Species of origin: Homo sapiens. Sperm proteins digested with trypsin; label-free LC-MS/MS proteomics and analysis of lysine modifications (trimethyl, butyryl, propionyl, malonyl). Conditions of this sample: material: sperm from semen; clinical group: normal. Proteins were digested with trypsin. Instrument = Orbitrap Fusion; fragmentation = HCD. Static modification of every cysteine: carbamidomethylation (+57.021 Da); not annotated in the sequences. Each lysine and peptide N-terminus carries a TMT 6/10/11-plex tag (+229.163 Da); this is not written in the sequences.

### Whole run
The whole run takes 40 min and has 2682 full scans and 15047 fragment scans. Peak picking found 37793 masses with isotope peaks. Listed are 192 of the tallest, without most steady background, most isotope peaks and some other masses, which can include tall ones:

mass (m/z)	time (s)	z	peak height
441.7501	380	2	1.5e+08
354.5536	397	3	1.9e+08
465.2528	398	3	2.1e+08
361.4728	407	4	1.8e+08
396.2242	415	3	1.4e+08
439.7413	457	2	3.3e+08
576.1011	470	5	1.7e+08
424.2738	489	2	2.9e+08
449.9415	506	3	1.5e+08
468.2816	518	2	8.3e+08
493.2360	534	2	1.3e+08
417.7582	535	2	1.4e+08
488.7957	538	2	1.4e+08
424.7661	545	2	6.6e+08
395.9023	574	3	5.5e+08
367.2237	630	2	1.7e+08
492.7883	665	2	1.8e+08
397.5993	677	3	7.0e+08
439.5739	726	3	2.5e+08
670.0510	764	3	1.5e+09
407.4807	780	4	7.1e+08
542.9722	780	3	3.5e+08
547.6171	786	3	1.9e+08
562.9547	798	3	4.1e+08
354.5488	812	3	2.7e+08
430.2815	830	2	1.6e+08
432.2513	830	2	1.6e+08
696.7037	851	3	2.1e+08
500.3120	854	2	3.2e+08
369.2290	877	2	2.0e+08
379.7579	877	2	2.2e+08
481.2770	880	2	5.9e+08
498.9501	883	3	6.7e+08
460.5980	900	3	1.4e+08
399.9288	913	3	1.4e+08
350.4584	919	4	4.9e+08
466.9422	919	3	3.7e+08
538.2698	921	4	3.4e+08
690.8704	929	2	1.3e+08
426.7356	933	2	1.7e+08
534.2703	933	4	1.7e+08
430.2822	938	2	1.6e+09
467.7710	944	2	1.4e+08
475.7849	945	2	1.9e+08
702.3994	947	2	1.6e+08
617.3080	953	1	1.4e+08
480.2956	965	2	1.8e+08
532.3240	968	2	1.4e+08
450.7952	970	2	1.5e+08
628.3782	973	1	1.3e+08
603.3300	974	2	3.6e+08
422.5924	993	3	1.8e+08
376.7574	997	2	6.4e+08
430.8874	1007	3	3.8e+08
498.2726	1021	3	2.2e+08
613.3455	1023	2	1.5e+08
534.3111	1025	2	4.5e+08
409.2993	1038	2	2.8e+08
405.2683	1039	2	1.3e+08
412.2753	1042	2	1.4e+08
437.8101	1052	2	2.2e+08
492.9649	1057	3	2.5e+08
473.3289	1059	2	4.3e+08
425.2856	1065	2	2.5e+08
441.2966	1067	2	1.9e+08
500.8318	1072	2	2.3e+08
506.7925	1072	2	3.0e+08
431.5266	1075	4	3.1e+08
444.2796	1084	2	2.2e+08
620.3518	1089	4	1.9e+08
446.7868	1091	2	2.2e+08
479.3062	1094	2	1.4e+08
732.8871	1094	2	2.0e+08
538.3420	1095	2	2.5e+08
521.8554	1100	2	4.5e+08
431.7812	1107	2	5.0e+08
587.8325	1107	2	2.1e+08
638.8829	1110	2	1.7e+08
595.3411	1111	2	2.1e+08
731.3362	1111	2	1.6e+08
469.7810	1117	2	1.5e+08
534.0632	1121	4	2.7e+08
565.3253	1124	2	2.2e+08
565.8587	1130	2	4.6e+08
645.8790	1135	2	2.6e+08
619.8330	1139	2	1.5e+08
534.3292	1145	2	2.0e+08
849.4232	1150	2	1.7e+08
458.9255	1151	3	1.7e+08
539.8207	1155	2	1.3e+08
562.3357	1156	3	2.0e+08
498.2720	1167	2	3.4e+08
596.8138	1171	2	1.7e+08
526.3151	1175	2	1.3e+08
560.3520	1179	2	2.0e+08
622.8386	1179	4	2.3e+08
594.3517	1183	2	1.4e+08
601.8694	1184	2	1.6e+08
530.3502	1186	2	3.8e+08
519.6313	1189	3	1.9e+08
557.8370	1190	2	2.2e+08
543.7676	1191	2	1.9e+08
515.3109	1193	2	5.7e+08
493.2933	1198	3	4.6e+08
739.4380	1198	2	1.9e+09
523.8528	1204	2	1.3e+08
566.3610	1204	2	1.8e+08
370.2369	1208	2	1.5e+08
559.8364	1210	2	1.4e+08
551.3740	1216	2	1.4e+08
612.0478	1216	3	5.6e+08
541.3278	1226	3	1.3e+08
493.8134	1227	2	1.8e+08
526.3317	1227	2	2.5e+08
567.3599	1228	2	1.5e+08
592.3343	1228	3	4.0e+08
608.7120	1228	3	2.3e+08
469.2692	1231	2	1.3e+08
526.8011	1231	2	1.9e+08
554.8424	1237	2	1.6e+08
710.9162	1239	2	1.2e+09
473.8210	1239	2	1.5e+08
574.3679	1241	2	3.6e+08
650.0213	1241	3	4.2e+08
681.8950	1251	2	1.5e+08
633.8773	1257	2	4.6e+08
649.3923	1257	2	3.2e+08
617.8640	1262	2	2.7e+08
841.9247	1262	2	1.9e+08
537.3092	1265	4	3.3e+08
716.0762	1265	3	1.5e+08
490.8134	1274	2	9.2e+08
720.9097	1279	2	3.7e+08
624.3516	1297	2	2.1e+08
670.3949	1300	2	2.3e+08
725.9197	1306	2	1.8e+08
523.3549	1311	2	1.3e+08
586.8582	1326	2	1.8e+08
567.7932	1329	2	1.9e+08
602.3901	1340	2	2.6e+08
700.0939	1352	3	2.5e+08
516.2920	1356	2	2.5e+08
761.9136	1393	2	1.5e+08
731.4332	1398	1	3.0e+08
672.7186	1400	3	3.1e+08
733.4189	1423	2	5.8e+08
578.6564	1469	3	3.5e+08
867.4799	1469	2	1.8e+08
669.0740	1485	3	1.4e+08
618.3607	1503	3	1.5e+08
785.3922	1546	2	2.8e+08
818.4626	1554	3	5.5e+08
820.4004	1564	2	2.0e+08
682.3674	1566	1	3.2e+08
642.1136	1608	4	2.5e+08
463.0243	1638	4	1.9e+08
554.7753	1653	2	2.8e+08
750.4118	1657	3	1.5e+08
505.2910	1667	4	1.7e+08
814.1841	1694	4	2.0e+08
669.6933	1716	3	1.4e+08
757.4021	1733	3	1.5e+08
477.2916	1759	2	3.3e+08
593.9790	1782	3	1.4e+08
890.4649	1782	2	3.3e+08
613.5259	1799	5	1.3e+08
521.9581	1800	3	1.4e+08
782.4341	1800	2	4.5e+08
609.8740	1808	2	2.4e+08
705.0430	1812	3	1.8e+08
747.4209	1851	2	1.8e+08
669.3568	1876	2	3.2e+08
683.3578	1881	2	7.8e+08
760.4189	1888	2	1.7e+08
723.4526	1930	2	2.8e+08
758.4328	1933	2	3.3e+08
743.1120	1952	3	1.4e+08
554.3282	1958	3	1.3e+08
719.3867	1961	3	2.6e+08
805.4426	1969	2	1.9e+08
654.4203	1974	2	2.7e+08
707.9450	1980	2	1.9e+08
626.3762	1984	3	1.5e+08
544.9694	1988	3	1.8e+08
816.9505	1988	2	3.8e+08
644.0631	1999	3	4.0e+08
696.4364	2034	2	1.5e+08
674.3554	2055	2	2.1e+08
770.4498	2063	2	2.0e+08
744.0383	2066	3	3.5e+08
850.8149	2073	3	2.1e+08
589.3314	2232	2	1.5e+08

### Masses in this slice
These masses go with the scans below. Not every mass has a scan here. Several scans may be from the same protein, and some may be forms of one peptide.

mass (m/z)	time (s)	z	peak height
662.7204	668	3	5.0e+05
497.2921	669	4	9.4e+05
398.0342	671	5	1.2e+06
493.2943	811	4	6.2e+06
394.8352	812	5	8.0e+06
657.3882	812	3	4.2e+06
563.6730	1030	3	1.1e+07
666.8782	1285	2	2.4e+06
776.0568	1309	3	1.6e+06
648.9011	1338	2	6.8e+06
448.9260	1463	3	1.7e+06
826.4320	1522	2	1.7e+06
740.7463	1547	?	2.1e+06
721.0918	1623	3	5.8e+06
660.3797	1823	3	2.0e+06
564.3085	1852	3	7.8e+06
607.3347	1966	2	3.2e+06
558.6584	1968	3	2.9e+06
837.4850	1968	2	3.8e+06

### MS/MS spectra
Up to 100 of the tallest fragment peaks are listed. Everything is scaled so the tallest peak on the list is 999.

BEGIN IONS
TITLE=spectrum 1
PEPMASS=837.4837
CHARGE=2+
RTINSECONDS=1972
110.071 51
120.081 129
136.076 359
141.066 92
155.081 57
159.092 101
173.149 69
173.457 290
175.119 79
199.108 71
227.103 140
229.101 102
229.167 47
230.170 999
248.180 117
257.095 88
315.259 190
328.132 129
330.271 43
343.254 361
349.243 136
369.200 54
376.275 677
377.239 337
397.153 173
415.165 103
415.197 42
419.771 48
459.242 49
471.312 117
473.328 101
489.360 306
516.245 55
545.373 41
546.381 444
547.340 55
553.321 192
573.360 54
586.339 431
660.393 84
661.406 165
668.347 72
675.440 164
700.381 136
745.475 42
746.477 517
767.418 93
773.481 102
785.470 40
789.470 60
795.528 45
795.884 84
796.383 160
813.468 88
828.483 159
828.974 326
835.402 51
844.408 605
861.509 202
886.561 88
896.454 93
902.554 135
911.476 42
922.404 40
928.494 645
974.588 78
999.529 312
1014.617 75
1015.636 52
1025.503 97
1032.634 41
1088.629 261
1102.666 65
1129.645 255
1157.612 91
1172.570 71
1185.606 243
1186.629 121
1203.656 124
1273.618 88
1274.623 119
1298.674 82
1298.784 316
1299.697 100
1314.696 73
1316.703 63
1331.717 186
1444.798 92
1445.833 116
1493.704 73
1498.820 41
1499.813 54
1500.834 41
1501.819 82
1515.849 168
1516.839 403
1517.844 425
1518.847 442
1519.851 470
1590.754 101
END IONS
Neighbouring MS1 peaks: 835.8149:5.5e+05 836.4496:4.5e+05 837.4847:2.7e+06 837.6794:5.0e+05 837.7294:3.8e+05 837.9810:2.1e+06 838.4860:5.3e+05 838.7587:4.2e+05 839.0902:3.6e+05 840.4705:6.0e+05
Peak identities: 376.275 = y1 +K, 489.360 = y2 +L, 675.440 = y3 +W, 746.477 = y4 +A, 861.509 = y5 +D, 974.588 = y6 +L, 1088.629 = y7 +N, 1203.656 = y8 +D, 1331.717 = y9 +Q, 343.254 = b1 +I, 471.312 = b2 +Q, 586.339 = b3 +D, 700.381 = b4 +N, 813.468 = b5 +L, 928.494 = b6 +D, 999.529 = b7 +A, 1185.606 = b8 +W, 1186.629 = y8-NH3, 1314.696 = y9-NH3, 315.259 = a1, 785.470 = a5, 1157.612 = a8, 828.483 = precursor-H2O 2+, 828.974 = precursor-NH3 2+, 159.092 = imm. W, 230.170 = whole tag
Putative peptide: IQDNLDAWLK, 0.99
Source protein: Dynein axonemal heavy chain 3 (DNAH3, Q8TD57)

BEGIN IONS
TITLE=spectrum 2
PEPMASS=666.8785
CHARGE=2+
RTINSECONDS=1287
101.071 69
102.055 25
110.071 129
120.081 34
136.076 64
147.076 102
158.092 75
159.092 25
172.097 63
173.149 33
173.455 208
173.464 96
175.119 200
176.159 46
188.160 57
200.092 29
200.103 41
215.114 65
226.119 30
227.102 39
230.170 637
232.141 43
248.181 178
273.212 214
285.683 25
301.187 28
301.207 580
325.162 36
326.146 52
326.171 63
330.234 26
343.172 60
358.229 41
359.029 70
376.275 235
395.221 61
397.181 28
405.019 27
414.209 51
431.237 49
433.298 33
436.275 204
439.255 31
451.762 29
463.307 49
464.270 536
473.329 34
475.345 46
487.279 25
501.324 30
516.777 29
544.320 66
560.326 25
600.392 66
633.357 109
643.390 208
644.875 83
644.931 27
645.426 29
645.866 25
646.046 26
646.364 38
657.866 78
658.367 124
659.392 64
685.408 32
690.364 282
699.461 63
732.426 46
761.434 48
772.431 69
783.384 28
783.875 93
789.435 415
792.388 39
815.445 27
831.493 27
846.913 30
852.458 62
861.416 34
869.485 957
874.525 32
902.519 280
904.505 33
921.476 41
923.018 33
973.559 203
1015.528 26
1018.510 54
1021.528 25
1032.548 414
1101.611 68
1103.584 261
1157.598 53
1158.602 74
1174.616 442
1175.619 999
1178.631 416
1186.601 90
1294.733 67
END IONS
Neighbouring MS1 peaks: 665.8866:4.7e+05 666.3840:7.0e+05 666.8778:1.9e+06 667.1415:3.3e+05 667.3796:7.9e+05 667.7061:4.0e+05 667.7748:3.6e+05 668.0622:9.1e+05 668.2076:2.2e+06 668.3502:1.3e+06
Peak identities: 175.119 = y1 +R, 232.141 = y2 +G, 431.237 = y4 +AQ, 544.320 = y5 +L, 643.390 = y6 +V, 772.431 = y7 +E, 869.485 = y8 +P, 1032.548 = y9 +Y, 516.777 = y9 2+, 301.207 = b1 +A, 464.270 = b2 +Y, 690.364 = b4 +PE, 789.435 = b5 +V, 902.519 = b6 +L, 973.559 = b7 +A, 1101.611 = b8 +Q, 158.092 = y1-NH3, 215.114 = y2-NH3, 343.172 = y3-NH3, 414.209 = y4-NH3, 852.458 = y8-NH3, 1015.528 = y9-NH3, 273.212 = a1, 436.275 = a2, 761.434 = a5, 874.525 = a6, 657.866 = precursor-H2O 2+, 658.367 = precursor-NH3 2+, 200.103 = internal-AQ, 227.102 = internal-PE, 326.171 = internal-PEV, 439.255 = internal-PEVL, 101.071 = imm. Q, 102.055 = imm. E, 136.076 = imm. Y, 230.170 = whole tag
Putative peptide: AYPEVLAQGR, 0.99
Source protein: GH3 domain-containing protein (GHDC, Q8N2G8)

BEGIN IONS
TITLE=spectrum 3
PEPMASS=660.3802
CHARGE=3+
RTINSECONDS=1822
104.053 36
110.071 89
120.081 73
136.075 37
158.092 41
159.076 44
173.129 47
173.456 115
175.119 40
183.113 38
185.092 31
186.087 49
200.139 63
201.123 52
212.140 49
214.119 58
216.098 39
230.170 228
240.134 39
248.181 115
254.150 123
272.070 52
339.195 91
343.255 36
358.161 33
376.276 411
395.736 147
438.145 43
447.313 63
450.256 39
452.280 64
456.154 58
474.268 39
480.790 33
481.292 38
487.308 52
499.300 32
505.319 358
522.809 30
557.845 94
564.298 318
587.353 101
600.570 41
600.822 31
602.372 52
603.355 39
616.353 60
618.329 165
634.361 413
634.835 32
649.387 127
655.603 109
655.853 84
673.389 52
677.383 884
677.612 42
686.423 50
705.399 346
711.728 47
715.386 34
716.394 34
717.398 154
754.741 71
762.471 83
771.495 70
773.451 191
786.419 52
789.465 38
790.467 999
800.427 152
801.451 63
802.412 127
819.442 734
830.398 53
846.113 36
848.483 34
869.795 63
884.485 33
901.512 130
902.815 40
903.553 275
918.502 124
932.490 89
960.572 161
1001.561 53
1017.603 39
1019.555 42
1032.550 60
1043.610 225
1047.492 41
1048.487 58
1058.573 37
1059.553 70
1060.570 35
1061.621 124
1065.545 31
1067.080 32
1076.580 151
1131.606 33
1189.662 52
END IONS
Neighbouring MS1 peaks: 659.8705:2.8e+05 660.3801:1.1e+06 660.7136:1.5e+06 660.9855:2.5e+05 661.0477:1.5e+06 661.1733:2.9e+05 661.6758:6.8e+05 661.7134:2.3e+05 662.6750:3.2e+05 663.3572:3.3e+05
Peak identities: 376.276 = y1 +K, 505.319 = y2 +E, 634.361 = y3 +E, 705.399 = y4 +A, 819.442 = y5 +N, 918.502 = y6 +V, 1019.555 = y7 +T, 1076.580 = y8 +G, 1189.662 = y9 +L, 450.256 = b2 +GY, 564.298 = b3 +N, 677.383 = b4 +L, 790.467 = b5 +L, 903.553 = b6 +L, 960.572 = b7 +G, 1061.621 = b8 +T, 487.308 = y2-H2O, 616.353 = y3-H2O, 802.412 = y5-NH3, 1058.573 = y8-H2O, 1059.553 = y8-NH3, 1043.610 = b8-H2O, 649.387 = a4, 762.471 = a5, 158.092 = internal-NA-CO, 159.076 = internal-GT, 173.129 = internal-TV-CO, 183.113 = internal-TV-H2O, 186.087 = internal-NA, 201.123 = internal-TV, 214.119 = internal-VN, 136.075 = imm. Y, 230.170 = whole tag
Putative peptide: GYNLLLGTVNAEEK, 0.99
Source protein: Dynein axonemal heavy chain 3 (DNAH3, Q8TD57)

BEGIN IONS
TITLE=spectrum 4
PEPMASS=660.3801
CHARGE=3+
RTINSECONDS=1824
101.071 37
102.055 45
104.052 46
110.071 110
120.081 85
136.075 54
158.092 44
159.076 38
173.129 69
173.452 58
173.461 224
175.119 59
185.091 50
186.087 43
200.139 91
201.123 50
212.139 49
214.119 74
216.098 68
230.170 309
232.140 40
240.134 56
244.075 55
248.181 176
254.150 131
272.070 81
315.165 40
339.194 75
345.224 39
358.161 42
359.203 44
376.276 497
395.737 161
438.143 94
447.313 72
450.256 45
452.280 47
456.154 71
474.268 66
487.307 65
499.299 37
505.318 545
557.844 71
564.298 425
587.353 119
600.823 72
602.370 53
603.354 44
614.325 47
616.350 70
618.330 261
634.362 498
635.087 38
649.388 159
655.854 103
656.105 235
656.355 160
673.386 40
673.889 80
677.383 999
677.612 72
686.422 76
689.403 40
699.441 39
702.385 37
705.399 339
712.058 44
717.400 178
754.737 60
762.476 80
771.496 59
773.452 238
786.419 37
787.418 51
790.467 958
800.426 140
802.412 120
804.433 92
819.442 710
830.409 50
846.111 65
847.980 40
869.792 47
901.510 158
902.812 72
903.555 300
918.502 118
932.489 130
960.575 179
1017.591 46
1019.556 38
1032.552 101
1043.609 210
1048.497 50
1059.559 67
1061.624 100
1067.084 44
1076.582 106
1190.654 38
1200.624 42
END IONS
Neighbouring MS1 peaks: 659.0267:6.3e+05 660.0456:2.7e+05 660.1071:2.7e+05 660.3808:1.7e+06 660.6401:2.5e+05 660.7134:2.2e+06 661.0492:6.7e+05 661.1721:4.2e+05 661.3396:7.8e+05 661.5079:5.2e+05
The same precursor as scan 3 and at about the same time. The peaks in common include that scan's y1, y2, y3, y4, y5, y6, y7 and y8.
Peak identities: 376.276 = y1 +K, 505.318 = y2 +E, 634.362 = y3 +E, 705.399 = y4 +A, 819.442 = y5 +N, 918.502 = y6 +V, 1019.556 = y7 +T, 1076.582 = y8 +G, 450.256 = b2 +GY, 564.298 = b3 +N, 677.383 = b4 +L, 790.467 = b5 +L, 903.555 = b6 +L, 960.575 = b7 +G, 1061.624 = b8 +T, 487.307 = y2-H2O, 616.350 = y3-H2O, 802.412 = y5-NH3, 1059.559 = y8-NH3, 1043.609 = b8-H2O, 649.388 = a4, 762.476 = a5, 158.092 = internal-NA-CO, 159.076 = internal-GT, 173.129 = internal-TV-CO, 186.087 = internal-NA, 201.123 = internal-TV, 214.119 = internal-VN, 315.165 = internal-TVN, 102.055 = imm. E, 136.075 = imm. Y, 230.170 = whole tag
Putative peptide: GYNLLLGTVNAEEK, 0.99
Source protein: Dynein axonemal heavy chain 3 (DNAH3, Q8TD57)

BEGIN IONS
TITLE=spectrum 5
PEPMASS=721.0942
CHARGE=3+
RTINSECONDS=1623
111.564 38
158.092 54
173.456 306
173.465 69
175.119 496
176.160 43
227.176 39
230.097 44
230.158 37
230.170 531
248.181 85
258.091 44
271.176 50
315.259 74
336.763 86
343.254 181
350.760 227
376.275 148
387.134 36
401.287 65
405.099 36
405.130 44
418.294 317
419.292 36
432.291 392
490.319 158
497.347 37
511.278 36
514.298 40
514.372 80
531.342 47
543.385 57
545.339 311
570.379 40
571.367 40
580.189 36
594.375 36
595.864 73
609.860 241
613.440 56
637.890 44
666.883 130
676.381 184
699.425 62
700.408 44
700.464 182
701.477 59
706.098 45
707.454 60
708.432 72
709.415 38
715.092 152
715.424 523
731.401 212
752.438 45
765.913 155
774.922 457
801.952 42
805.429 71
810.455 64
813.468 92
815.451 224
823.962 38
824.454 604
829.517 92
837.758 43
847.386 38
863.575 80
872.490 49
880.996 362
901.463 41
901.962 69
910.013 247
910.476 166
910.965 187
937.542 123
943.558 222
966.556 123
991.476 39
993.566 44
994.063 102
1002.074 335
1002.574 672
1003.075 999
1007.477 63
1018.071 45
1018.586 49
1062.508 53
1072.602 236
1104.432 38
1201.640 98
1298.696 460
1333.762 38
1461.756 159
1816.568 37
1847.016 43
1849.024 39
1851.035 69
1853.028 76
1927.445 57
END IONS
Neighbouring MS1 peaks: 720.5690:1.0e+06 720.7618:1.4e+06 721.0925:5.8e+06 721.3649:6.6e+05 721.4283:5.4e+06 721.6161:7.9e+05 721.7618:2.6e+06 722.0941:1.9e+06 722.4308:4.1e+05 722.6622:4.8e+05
Peak identities: 175.119 = y1 +R, 401.287 = y3 +LL, 514.372 = y4 +L, 613.440 = y5 +V, 829.517 = y7 +ES, 943.558 = y8 +N, 1072.602 = y9 +E, 1201.640 = y10 +E, 1298.696 = y11 +P, 1461.756 = y12 +Y, 910.013 = y13 2+ +K, 343.254 = b1 +L, 350.760 = b2 2+ +K, 863.575 = b3 +Y, 432.291 = b3 2+, 545.339 = b5 2+ +PE, 609.860 = b6 2+ +E, 666.883 = b7 2+ +N, 731.401 = b8 2+ +E, 774.922 = b9 2+ +S, 824.454 = b10 2+ +V, 880.996 = b11 2+ +L, 937.542 = b12 2+ +L, 158.092 = y1-NH3, 271.176 = y2-NH3, 497.347 = y4-NH3, 765.913 = b9-H2O 2+, 815.451 = b10-H2O 2+, 872.490 = b11-NH3 2+, 315.259 = a1, 715.092 = precursor-H2O 3+, 715.424 = precursor-NH3 3+, 227.176 = internal-LL, 230.170 = whole tag
Putative peptide: LKYPEENESVLLLR, 0.99
Source protein: Dynein axonemal heavy chain 3 (DNAH3, Q8TD57)

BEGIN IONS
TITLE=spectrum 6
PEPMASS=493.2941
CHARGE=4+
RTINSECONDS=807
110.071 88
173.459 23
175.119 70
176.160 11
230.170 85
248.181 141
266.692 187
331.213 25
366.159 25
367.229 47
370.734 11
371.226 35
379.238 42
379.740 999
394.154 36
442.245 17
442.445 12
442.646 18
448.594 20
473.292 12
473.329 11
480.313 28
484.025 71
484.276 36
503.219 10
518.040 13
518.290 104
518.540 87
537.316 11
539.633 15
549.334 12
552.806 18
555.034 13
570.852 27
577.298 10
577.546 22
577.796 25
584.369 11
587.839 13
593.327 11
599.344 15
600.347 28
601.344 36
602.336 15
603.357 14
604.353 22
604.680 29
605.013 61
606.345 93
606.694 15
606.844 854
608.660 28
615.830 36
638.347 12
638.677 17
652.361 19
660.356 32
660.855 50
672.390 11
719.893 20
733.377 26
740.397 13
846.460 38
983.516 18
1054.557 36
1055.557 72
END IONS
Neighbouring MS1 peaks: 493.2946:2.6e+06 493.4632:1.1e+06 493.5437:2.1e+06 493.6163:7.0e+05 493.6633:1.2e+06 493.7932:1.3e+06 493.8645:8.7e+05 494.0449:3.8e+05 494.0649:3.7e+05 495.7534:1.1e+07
Peak identities: 175.119 = y1 +R, 266.692 = y2 2+ +K, 331.213 = y3 2+ +E, 379.740 = y4 2+ +P, 367.229 = b1 +H, 480.313 = b2 +L, 740.397 = b4 +ME, 549.334 = b5 2+ +K, 606.844 = b6 2+ +D, 719.893 = b8 2+ +PE, 599.344 = b9 3+ +K, 370.734 = y4-H2O 2+, 371.226 = y4-NH3 2+, 473.292 = internal-KD, 602.336 = internal-EKD, 733.377 = internal-MEKD, 110.071 = imm. H, 230.170 = whole tag
Putative peptide: HLMEKDPEKR, 0.99
Source protein: Calcium/calmodulin-dependent protein kinase type 1 (CAMK1, Q14012)

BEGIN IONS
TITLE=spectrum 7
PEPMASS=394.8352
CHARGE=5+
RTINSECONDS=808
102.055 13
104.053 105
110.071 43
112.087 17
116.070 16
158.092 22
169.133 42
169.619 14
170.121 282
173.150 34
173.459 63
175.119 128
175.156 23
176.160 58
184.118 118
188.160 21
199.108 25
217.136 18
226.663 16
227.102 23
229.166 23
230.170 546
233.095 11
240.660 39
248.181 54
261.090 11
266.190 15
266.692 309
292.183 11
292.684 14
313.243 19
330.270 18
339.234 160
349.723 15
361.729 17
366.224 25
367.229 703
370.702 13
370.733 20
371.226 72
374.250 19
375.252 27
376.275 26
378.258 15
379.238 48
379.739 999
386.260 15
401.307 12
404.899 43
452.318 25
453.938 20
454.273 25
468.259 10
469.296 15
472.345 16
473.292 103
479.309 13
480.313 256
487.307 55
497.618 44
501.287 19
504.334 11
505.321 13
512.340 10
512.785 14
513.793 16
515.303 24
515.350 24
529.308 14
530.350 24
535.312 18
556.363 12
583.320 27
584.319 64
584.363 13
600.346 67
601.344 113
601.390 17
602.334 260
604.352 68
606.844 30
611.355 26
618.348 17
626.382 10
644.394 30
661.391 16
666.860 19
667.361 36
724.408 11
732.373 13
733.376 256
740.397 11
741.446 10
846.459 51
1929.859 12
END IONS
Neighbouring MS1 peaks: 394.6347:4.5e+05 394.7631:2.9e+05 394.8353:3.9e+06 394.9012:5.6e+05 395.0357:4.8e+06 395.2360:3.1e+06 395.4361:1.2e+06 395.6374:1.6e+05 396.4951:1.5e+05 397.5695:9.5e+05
The same neutral mass as scan 6, in a different charge state and at about the same time. The peaks in common include scan 6's b1, b2, b4, b6 2+, y1, y2 2+ and y4 2+.
Peak identities: 175.119 = y1 +R, 266.692 = y2 2+ +K, 379.739 = y4 2+ +PE, 453.938 = y7 3+ +EKD, 497.618 = y8 3+ +M, 535.312 = y9 3+ +L, 367.229 = b1 +H, 184.118 = b1 2+, 480.313 = b2 +L, 240.660 = b2 2+, 611.355 = b3 +M, 740.397 = b4 +E, 370.702 = b4 2+, 606.844 = b6 2+ +KD, 404.899 = b6 3+, 158.092 = y1-NH3, 515.350 = y2-NH3, 644.394 = y3-NH3, 741.446 = y4-NH3, 370.733 = y4-H2O 2+, 371.226 = y4-NH3 2+, 339.234 = a1, 452.318 = a2, 199.108 = internal-PE-CO, 227.102 = internal-PE, 233.095 = internal-ME-CO, 261.090 = internal-ME, 469.296 = internal-EK-H2O, 473.292 = internal-KD, 487.307 = internal-EK, 584.363 = internal-PEK, 602.334 = internal-EKD, 618.348 = internal-MEK, 733.376 = internal-MEKD, 102.055 = imm. E, 104.053 = imm. M, 110.071 = imm. H, 112.087 = imm. R-NH3, 230.170 = whole tag, 454.273 = y7 3+ isotope
Putative peptide: HLMEKDPEKR, 0.99
Source protein: Calcium/calmodulin-dependent protein kinase type 1 (CAMK1, Q14012)

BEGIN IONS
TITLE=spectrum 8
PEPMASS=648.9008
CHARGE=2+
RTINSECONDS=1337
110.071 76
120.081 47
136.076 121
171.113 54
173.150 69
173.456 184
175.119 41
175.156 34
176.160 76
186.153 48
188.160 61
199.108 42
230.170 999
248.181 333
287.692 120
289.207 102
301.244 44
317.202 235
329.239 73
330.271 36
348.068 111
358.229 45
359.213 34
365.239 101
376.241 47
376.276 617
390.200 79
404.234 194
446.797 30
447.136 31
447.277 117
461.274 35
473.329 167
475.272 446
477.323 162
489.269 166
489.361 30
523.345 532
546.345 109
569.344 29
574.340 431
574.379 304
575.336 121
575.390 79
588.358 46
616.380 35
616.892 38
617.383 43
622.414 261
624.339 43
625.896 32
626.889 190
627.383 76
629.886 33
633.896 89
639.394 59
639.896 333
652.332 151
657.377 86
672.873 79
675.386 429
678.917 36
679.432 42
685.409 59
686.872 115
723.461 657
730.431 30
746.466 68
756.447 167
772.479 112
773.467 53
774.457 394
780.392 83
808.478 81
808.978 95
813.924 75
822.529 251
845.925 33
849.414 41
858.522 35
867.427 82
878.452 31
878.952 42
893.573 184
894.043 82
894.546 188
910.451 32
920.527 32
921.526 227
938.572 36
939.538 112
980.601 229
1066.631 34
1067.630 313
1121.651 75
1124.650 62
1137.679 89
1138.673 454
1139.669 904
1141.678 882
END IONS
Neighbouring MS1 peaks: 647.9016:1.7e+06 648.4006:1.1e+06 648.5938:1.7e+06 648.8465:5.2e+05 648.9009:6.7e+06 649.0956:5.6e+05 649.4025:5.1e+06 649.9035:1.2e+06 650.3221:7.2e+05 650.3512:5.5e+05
Peak identities: 376.276 = y1 +K, 523.345 = y2 +F, 622.414 = y3 +V, 723.461 = y4 +T, 822.529 = y5 +V, 893.573 = y6 +A, 980.601 = y7 +S, 317.202 = b1 +S, 404.234 = b2 +S, 475.272 = b3 +A, 574.340 = b4 +V, 675.386 = b5 +T, 774.457 = b6 +V, 921.526 = b7 +F, 657.377 = b5-H2O, 756.447 = b6-H2O, 289.207 = a1, 376.241 = a2, 447.277 = a3, 546.345 = a4, 746.466 = a6, 639.896 = precursor-H2O 2+, 120.081 = imm. F, 230.170 = whole tag
Putative peptide: SSAVTVFK, 0.99
Source protein: Dynein axonemal heavy chain 3 (DNAH3, Q8TD57)

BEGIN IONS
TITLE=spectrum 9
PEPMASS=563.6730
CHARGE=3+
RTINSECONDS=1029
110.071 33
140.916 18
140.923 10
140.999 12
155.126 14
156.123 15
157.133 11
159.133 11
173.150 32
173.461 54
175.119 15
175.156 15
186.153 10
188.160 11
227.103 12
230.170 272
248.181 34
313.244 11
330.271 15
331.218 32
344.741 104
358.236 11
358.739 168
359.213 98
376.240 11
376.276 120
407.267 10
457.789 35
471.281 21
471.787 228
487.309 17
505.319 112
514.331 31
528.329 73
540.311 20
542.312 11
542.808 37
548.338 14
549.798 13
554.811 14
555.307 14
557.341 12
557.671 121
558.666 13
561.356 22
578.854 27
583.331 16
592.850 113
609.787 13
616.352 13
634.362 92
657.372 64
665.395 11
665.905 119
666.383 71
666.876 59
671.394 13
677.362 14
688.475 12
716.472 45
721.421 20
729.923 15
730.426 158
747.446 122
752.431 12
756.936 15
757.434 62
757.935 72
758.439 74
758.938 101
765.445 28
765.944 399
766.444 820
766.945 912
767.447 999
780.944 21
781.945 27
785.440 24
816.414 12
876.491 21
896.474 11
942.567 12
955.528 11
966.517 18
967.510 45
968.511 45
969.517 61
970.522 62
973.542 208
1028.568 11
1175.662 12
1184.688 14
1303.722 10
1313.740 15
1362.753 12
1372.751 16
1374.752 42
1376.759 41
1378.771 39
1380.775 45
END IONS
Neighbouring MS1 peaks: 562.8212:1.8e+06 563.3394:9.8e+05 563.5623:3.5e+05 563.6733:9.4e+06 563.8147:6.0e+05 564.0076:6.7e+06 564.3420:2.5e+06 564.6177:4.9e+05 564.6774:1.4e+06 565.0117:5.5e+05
Peak identities: 376.276 = y1 +K, 505.319 = y2 +E, 634.362 = y3 +E, 747.446 = y4 +L, 876.491 = y5 +E, 973.542 = y6 +P, 665.905 = y7 2+ +K, 359.213 = b1 +E, 716.472 = b2 +K, 358.739 = b2 2+, 407.267 = b3 2+ +P, 942.567 = b4 +E, 471.787 = b4 2+, 528.329 = b5 2+ +L, 1184.688 = b6 +E, 592.850 = b6 2+, 1313.740 = b7 +E, 657.372 = b7 2+, 487.309 = y2-H2O, 616.352 = y3-H2O, 730.426 = y4-NH3, 955.528 = y6-H2O, 331.218 = a1, 688.475 = a2, 557.671 = precursor-H2O 3+, 230.170 = whole tag
Putative peptide: EKPELEEK, 0.99
Source protein: Dynein axonemal heavy chain 3 (DNAH3, Q8TD57)

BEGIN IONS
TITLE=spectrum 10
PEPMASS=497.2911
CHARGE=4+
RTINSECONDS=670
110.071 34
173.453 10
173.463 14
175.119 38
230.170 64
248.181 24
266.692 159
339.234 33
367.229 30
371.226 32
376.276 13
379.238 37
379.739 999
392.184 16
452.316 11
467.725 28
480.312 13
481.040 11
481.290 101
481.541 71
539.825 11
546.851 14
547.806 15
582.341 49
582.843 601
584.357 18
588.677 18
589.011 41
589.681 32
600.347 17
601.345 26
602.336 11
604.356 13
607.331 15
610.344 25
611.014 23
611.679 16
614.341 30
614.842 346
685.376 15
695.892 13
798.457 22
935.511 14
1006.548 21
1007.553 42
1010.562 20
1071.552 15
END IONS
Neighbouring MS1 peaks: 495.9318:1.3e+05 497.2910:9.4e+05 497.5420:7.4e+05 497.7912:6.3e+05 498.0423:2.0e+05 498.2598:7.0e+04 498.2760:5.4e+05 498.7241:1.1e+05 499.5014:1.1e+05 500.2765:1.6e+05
Relative to scan 6, the neutral mass is about 15.99 Da heavier. Recurring here: scan 6's b1, b2, y1, y2 2+ and y4 2+. Shifted by that mass, divided by the ion's charge: scan 6's b6 2+ to 614.842.
Peak identities: 175.119 = y1 +R, 266.692 = y2 2+ +K, 379.739 = y4 2+ +PE, 367.229 = b1 +H, 480.312 = b2 +L, 614.842 = b6 2+, 371.226 = y4-NH3 2+, 339.234 = a1, 452.316 = a2, 481.290 = precursor-CH4SO 4+, 584.357 = internal-PEK, 602.336 = internal-EKD, 110.071 = imm. H, 230.170 = whole tag, 481.541 = precursor-CH4SO 4+ isotope
Putative peptide: HLM[Oxidation]EKDPEKR, 0.95
Source protein: Calcium/calmodulin-dependent protein kinase type 1 (CAMK1, Q14012)

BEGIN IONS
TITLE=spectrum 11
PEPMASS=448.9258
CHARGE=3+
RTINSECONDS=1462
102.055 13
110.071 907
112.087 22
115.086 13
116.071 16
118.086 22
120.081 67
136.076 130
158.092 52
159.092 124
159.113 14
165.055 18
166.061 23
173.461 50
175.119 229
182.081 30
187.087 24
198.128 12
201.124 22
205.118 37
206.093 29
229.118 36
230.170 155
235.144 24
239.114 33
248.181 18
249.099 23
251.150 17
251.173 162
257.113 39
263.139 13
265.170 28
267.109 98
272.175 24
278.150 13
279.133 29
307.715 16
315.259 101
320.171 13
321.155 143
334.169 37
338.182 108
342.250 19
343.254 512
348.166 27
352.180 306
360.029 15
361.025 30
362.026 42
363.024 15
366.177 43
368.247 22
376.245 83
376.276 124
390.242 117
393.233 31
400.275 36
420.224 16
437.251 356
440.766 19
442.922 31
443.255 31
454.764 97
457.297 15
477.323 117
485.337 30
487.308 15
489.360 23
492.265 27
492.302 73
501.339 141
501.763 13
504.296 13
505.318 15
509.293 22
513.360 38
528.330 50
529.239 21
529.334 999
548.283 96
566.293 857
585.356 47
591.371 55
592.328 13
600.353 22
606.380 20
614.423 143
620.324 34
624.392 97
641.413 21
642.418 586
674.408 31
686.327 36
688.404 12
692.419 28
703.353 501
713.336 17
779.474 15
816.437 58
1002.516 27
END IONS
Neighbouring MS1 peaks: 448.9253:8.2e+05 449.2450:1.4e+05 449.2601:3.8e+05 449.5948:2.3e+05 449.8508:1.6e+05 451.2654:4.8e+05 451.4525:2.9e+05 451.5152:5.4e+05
Peak identities: 175.119 = y1 +R, 338.182 = y2 +Y, 437.251 = y3 +V, 566.293 = y4 +E, 703.353 = y5 +H, 352.180 = y5 2+, 816.437 = y6 +I, 1002.516 = y7 +W, 501.763 = y7 2+, 343.254 = b1 +L, 529.334 = b2 +W, 642.418 = b3 +I, 779.474 = b4 +H, 390.242 = b4 2+, 454.764 = b5 2+ +E, 504.296 = b6 2+ +V, 158.092 = y1-NH3, 320.171 = y2-H2O, 321.155 = y2-NH3, 420.224 = y3-NH3, 548.283 = y4-H2O, 686.327 = y5-NH3, 315.259 = a1, 501.339 = a2, 614.423 = a3, 442.922 = precursor-H2O 3+, 443.255 = precursor-NH3 3+, 201.124 = internal-EV-CO, 229.118 = internal-EV, 235.144 = internal-VY-CO, 239.114 = internal-HE-CO, 249.099 = internal-HE-H2O, 251.150 = internal-IH, 263.139 = internal-VY, 267.109 = internal-HE, 348.166 = internal-HEV-H2O, 366.177 = internal-HEV, 529.239 = internal-HEVY, 102.055 = imm. E, 110.071 = imm. H, 112.087 = imm. R-NH3, 136.076 = imm. Y, 159.092 = imm. W, 230.170 = whole tag
Putative peptide: LWIHEVYR, 0.99
Source protein: Dynein axonemal heavy chain 3 (DNAH3, Q8TD57)

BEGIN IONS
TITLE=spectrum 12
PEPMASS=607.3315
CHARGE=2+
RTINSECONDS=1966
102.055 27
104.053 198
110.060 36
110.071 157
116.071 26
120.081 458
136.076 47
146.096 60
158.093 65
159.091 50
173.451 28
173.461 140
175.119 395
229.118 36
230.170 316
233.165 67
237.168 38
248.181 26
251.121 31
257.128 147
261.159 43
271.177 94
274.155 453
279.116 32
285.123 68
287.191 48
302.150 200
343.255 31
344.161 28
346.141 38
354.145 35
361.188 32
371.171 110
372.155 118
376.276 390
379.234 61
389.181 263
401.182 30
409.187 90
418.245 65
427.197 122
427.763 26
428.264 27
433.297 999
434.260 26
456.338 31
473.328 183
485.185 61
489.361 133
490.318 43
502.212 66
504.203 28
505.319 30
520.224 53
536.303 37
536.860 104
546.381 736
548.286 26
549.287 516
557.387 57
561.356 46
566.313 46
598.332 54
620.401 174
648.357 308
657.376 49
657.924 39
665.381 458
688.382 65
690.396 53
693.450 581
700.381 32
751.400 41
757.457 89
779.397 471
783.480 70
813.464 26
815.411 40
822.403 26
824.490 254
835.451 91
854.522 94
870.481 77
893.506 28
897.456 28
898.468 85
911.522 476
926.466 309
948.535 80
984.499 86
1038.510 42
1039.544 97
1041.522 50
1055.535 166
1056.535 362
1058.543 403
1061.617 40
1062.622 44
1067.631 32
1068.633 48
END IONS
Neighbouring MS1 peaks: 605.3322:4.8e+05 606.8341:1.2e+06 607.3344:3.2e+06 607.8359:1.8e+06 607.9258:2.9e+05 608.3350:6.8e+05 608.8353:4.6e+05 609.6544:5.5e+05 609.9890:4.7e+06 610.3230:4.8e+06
Peak identities: 175.119 = y1 +R, 566.313 = y4 +MFL, 665.381 = y5 +V, 287.191 = b1 +G, 434.260 = b2 +F, 549.287 = b3 +D, 648.357 = b4 +V, 779.397 = b5 +M, 926.466 = b6 +F, 1039.544 = b7 +L, 158.093 = y1-NH3, 271.177 = y2-NH3, 418.245 = y3-NH3, 751.400 = a5, 898.468 = a6, 598.332 = precursor-H2O 2+, 346.141 = internal-DVM, 104.053 = imm. M, 120.081 = imm. F, 230.170 = whole tag
Putative peptide: GFDVMFLR, 0.99
Source protein: Dynein axonemal heavy chain 3 (DNAH3, Q8TD57)

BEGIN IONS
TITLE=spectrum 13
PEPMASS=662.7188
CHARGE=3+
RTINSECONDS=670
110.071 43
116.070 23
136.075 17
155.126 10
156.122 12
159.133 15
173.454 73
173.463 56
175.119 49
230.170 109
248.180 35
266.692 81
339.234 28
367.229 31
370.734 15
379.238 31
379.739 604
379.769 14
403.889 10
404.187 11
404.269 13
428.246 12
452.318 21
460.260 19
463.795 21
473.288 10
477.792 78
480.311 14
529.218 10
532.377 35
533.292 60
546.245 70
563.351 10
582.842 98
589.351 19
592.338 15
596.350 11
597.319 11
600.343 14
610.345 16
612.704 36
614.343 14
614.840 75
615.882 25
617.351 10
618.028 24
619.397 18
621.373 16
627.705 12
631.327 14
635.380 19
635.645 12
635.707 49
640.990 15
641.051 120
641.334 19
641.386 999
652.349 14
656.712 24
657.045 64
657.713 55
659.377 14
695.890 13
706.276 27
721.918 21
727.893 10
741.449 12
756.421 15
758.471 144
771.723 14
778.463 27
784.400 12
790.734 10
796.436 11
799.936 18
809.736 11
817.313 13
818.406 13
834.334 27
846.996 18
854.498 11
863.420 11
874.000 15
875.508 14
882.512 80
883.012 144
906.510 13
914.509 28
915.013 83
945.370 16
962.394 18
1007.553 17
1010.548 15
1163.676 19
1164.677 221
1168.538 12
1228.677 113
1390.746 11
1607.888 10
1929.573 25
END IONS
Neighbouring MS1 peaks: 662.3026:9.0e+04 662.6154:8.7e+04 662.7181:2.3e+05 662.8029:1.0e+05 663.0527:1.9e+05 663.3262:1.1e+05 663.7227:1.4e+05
The same neutral mass as scan 10, at another charge and at about the same time. Shared peaks include that scan's b1, b2, b6 2+, y1, y2 2+ and y4 2+.
Peak identities: 175.119 = y1 +R, 532.377 = y2 +K, 266.692 = y2 2+, 758.471 = y4 +PE, 379.739 = y4 2+, 615.882 = y6 2+ +KD, 367.229 = b1 +H, 480.311 = b2 +L, 1228.677 = b6, 614.840 = b6 2+, 727.893 = b8 2+ +PE, 906.510 = b9 2+ +K, 741.449 = y4-NH3, 370.734 = y4-H2O 2+, 428.246 = y5-H2O 2+, 563.351 = b3-CH4SO, 1164.677 = b6-CH4SO, 339.234 = a1, 452.318 = a2, 641.386 = precursor-CH4SO 3+, 656.712 = precursor-H2O 3+, 657.045 = precursor-NH3 3+, 110.071 = imm. H, 230.170 = whole tag
Putative peptide: HLM[Oxidation]EKDPEKR, 0.99
Source protein: Calcium/calmodulin-dependent protein kinase type 1 (CAMK1, Q14012)

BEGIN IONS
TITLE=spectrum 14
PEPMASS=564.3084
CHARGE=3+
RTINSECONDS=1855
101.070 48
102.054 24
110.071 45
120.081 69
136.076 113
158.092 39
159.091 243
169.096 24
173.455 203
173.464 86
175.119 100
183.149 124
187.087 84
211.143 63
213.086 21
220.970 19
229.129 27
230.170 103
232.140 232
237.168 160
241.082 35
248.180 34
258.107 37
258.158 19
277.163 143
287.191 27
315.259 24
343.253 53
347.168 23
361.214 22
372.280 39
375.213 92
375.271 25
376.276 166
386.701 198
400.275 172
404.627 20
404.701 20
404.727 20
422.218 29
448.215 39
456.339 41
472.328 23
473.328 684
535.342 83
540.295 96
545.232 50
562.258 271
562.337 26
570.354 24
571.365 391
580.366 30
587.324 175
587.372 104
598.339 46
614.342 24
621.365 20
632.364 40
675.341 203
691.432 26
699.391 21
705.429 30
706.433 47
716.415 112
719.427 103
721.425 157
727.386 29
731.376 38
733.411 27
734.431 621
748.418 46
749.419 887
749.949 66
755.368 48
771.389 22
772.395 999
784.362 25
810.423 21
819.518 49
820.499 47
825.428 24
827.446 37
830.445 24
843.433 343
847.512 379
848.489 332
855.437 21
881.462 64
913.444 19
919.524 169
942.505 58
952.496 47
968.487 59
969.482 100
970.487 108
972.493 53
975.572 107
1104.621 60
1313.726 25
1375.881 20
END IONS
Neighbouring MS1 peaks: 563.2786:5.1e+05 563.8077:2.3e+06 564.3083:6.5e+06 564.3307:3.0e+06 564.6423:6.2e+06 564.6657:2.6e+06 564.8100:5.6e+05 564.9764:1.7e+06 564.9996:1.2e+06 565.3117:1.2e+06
Peak identities: 175.119 = y1 +R, 232.140 = y2 +G, 347.168 = y3 +D, 448.215 = y4 +T, 562.258 = y5 +N, 675.341 = y6 +L, 772.395 = y7 +P, 386.701 = y7 2+, 843.433 = y8 +A, 422.218 = y8 2+, 942.505 = y9 +V, 287.191 = b1 +G, 400.275 = b2 +L, 749.419 = b4 +YW, 848.489 = b5 +V, 919.524 = b6 +A, 158.092 = y1-NH3, 545.232 = y5-NH3, 755.368 = y7-NH3, 825.428 = y8-H2O, 372.280 = a2, 535.342 = a3, 721.425 = a4, 169.096 = internal-AP, 183.149 = internal-PL-CO, 211.143 = internal-PL, 136.076 = imm. Y, 159.091 = imm. W, 230.170 = whole tag
Putative peptide: GLYWVAPLNTDGR, 0.99
Source protein: Olfactomedin-4 (OLFM4, Q6UX06)

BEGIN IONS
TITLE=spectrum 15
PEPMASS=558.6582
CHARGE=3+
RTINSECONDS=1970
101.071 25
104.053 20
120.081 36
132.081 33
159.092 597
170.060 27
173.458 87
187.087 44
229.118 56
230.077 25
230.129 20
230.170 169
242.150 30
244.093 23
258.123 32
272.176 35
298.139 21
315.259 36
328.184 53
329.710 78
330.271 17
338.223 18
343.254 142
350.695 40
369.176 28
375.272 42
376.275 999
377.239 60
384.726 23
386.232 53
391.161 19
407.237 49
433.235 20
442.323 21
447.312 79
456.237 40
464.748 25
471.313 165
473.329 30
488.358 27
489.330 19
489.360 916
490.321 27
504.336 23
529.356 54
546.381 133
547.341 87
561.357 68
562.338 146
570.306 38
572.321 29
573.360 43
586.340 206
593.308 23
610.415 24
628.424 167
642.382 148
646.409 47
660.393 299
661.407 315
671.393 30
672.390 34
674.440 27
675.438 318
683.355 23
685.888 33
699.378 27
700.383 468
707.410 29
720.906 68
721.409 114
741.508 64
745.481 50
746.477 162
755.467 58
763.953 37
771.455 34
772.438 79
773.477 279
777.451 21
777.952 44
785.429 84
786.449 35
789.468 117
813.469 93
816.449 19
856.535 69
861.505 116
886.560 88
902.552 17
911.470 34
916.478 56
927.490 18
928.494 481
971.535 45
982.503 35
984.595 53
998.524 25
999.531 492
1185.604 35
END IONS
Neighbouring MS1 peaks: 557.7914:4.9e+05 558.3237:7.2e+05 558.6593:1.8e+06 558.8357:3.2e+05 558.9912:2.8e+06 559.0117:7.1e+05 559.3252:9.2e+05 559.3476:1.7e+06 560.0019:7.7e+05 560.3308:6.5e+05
Same neutral mass as scan 1, at another charge and at about the same time. Recurring here: scan 1's b6, b7, b8, y1, y2, y3, y4 and y5.
Peak identities: 376.275 = y1 +K, 489.360 = y2 +L, 675.438 = y3 +W, 338.223 = y3 2+, 746.477 = y4 +A, 861.505 = y5 +D, 343.254 = b1 +I, 471.313 = b2 +Q, 586.340 = b3 +D, 700.383 = b4 +N, 813.469 = b5 +L, 928.494 = b6 +D, 999.531 = b7 +A, 1185.604 = b8 +W, 329.710 = y3-NH3 2+, 683.355 = b4-NH3, 911.470 = b6-NH3, 982.503 = b7-NH3, 315.259 = a1, 672.390 = a4, 971.535 = a7, 229.118 = internal-LD, 230.077 = internal-DN, 230.129 = internal-AW-CO, 244.093 = internal-QD, 258.123 = internal-AW, 101.071 = imm. Q, 159.092 = imm. W, 230.170 = whole tag
Putative peptide: IQDNLDAWLK, 0.99
Source protein: Dynein axonemal heavy chain 3 (DNAH3, Q8TD57)
Likely interfering peptide: NDIVNMLVGNK, charge 3, m/z 558.99; its peaks: 490.321 = y2, 547.341 = y3, 572.321 = b3, 646.409 = y4, 671.393 = b4, 916.478 = b6

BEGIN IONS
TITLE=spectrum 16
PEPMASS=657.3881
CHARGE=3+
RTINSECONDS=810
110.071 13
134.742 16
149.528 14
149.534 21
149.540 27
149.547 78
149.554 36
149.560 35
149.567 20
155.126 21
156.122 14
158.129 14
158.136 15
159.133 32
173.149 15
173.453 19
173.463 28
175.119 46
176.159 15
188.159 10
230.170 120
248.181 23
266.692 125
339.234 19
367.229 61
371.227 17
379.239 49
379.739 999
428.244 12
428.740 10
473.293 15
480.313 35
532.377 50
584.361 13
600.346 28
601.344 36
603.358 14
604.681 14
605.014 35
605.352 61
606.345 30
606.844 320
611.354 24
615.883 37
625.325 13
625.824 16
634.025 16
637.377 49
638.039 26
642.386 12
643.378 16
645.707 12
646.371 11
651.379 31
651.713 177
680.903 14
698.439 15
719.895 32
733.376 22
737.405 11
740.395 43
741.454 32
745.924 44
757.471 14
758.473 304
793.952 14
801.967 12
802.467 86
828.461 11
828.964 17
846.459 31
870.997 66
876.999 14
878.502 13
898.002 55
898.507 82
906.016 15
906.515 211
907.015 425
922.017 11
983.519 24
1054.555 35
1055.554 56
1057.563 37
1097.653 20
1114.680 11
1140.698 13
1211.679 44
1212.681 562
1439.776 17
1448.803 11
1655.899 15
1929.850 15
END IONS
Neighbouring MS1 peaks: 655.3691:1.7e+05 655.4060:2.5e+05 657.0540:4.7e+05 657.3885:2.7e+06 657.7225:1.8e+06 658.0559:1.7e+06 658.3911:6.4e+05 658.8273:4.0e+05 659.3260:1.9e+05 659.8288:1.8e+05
Same neutral mass as scan 7, at another charge and at about the same time. Shared peaks include that scan's b1, b2, b3, b4, b6 2+, y1, y2 2+ and y4 2+.
Peak identities: 175.119 = y1 +R, 532.377 = y2 +K, 266.692 = y2 2+, 758.473 = y4 +PE, 379.739 = y4 2+, 615.883 = y6 2+ +KD, 745.924 = y8 2+ +ME, 802.467 = y9 2+ +L, 367.229 = b1 +H, 480.313 = b2 +L, 611.354 = b3 +M, 740.395 = b4 +E, 1097.653 = b5 +K, 1212.681 = b6 +D, 606.844 = b6 2+, 719.895 = b8 2+ +PE, 371.227 = y4-NH3 2+, 428.244 = y5-H2O 2+, 428.740 = y5-NH3 2+, 737.405 = y8-NH3 2+, 793.952 = y9-NH3 2+, 646.371 = b7-H2O 2+, 339.234 = a1, 651.379 = precursor-H2O 3+, 651.713 = precursor-NH3 3+, 473.293 = internal-KD, 584.361 = internal-PEK, 733.376 = internal-MEKD, 110.071 = imm. H, 230.170 = whole tag
Putative peptide: HLMEKDPEKR, 0.99
Source protein: Calcium/calmodulin-dependent protein kinase type 1 (CAMK1, Q14012)

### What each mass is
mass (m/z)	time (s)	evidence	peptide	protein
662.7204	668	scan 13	HLM[Oxidation]EKDPEKR	CAMK1
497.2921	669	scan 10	HLM[Oxidation]EKDPEKR	CAMK1
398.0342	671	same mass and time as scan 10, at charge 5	HLM[Oxidation]EKDPEKR	CAMK1
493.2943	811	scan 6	HLMEKDPEKR	CAMK1
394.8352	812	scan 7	HLMEKDPEKR	CAMK1
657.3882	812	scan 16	HLMEKDPEKR	CAMK1
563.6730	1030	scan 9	EKPELEEK	DNAH3
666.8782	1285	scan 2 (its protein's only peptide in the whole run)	AYPEVLAQGR	GHDC (rests on one peptide)
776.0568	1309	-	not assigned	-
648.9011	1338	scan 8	SSAVTVFK	DNAH3
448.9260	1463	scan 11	LWIHEVYR	DNAH3
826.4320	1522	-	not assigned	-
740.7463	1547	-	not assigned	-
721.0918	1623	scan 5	LKYPEENESVLLLR	DNAH3
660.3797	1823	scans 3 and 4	GYNLLLGTVNAEEK	DNAH3
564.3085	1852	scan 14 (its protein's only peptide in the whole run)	GLYWVAPLNTDGR	OLFM4 (rests on one peptide)
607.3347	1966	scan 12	GFDVMFLR	DNAH3
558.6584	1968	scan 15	IQDNLDAWLK	DNAH3
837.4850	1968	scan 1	IQDNLDAWLK	DNAH3

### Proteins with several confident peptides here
- Scans 1, 3, 4, 5, 8, 9, 11, 12 and 15: 7 peptides of Dynein axonemal heavy chain 3 (DNAH3, Q8TD57). These scans cover residues 570-583, 732-739, 1076-1085, 1618-1631, 2235-2242, 2302-2309 and 3213-3220 of its 4116 residues.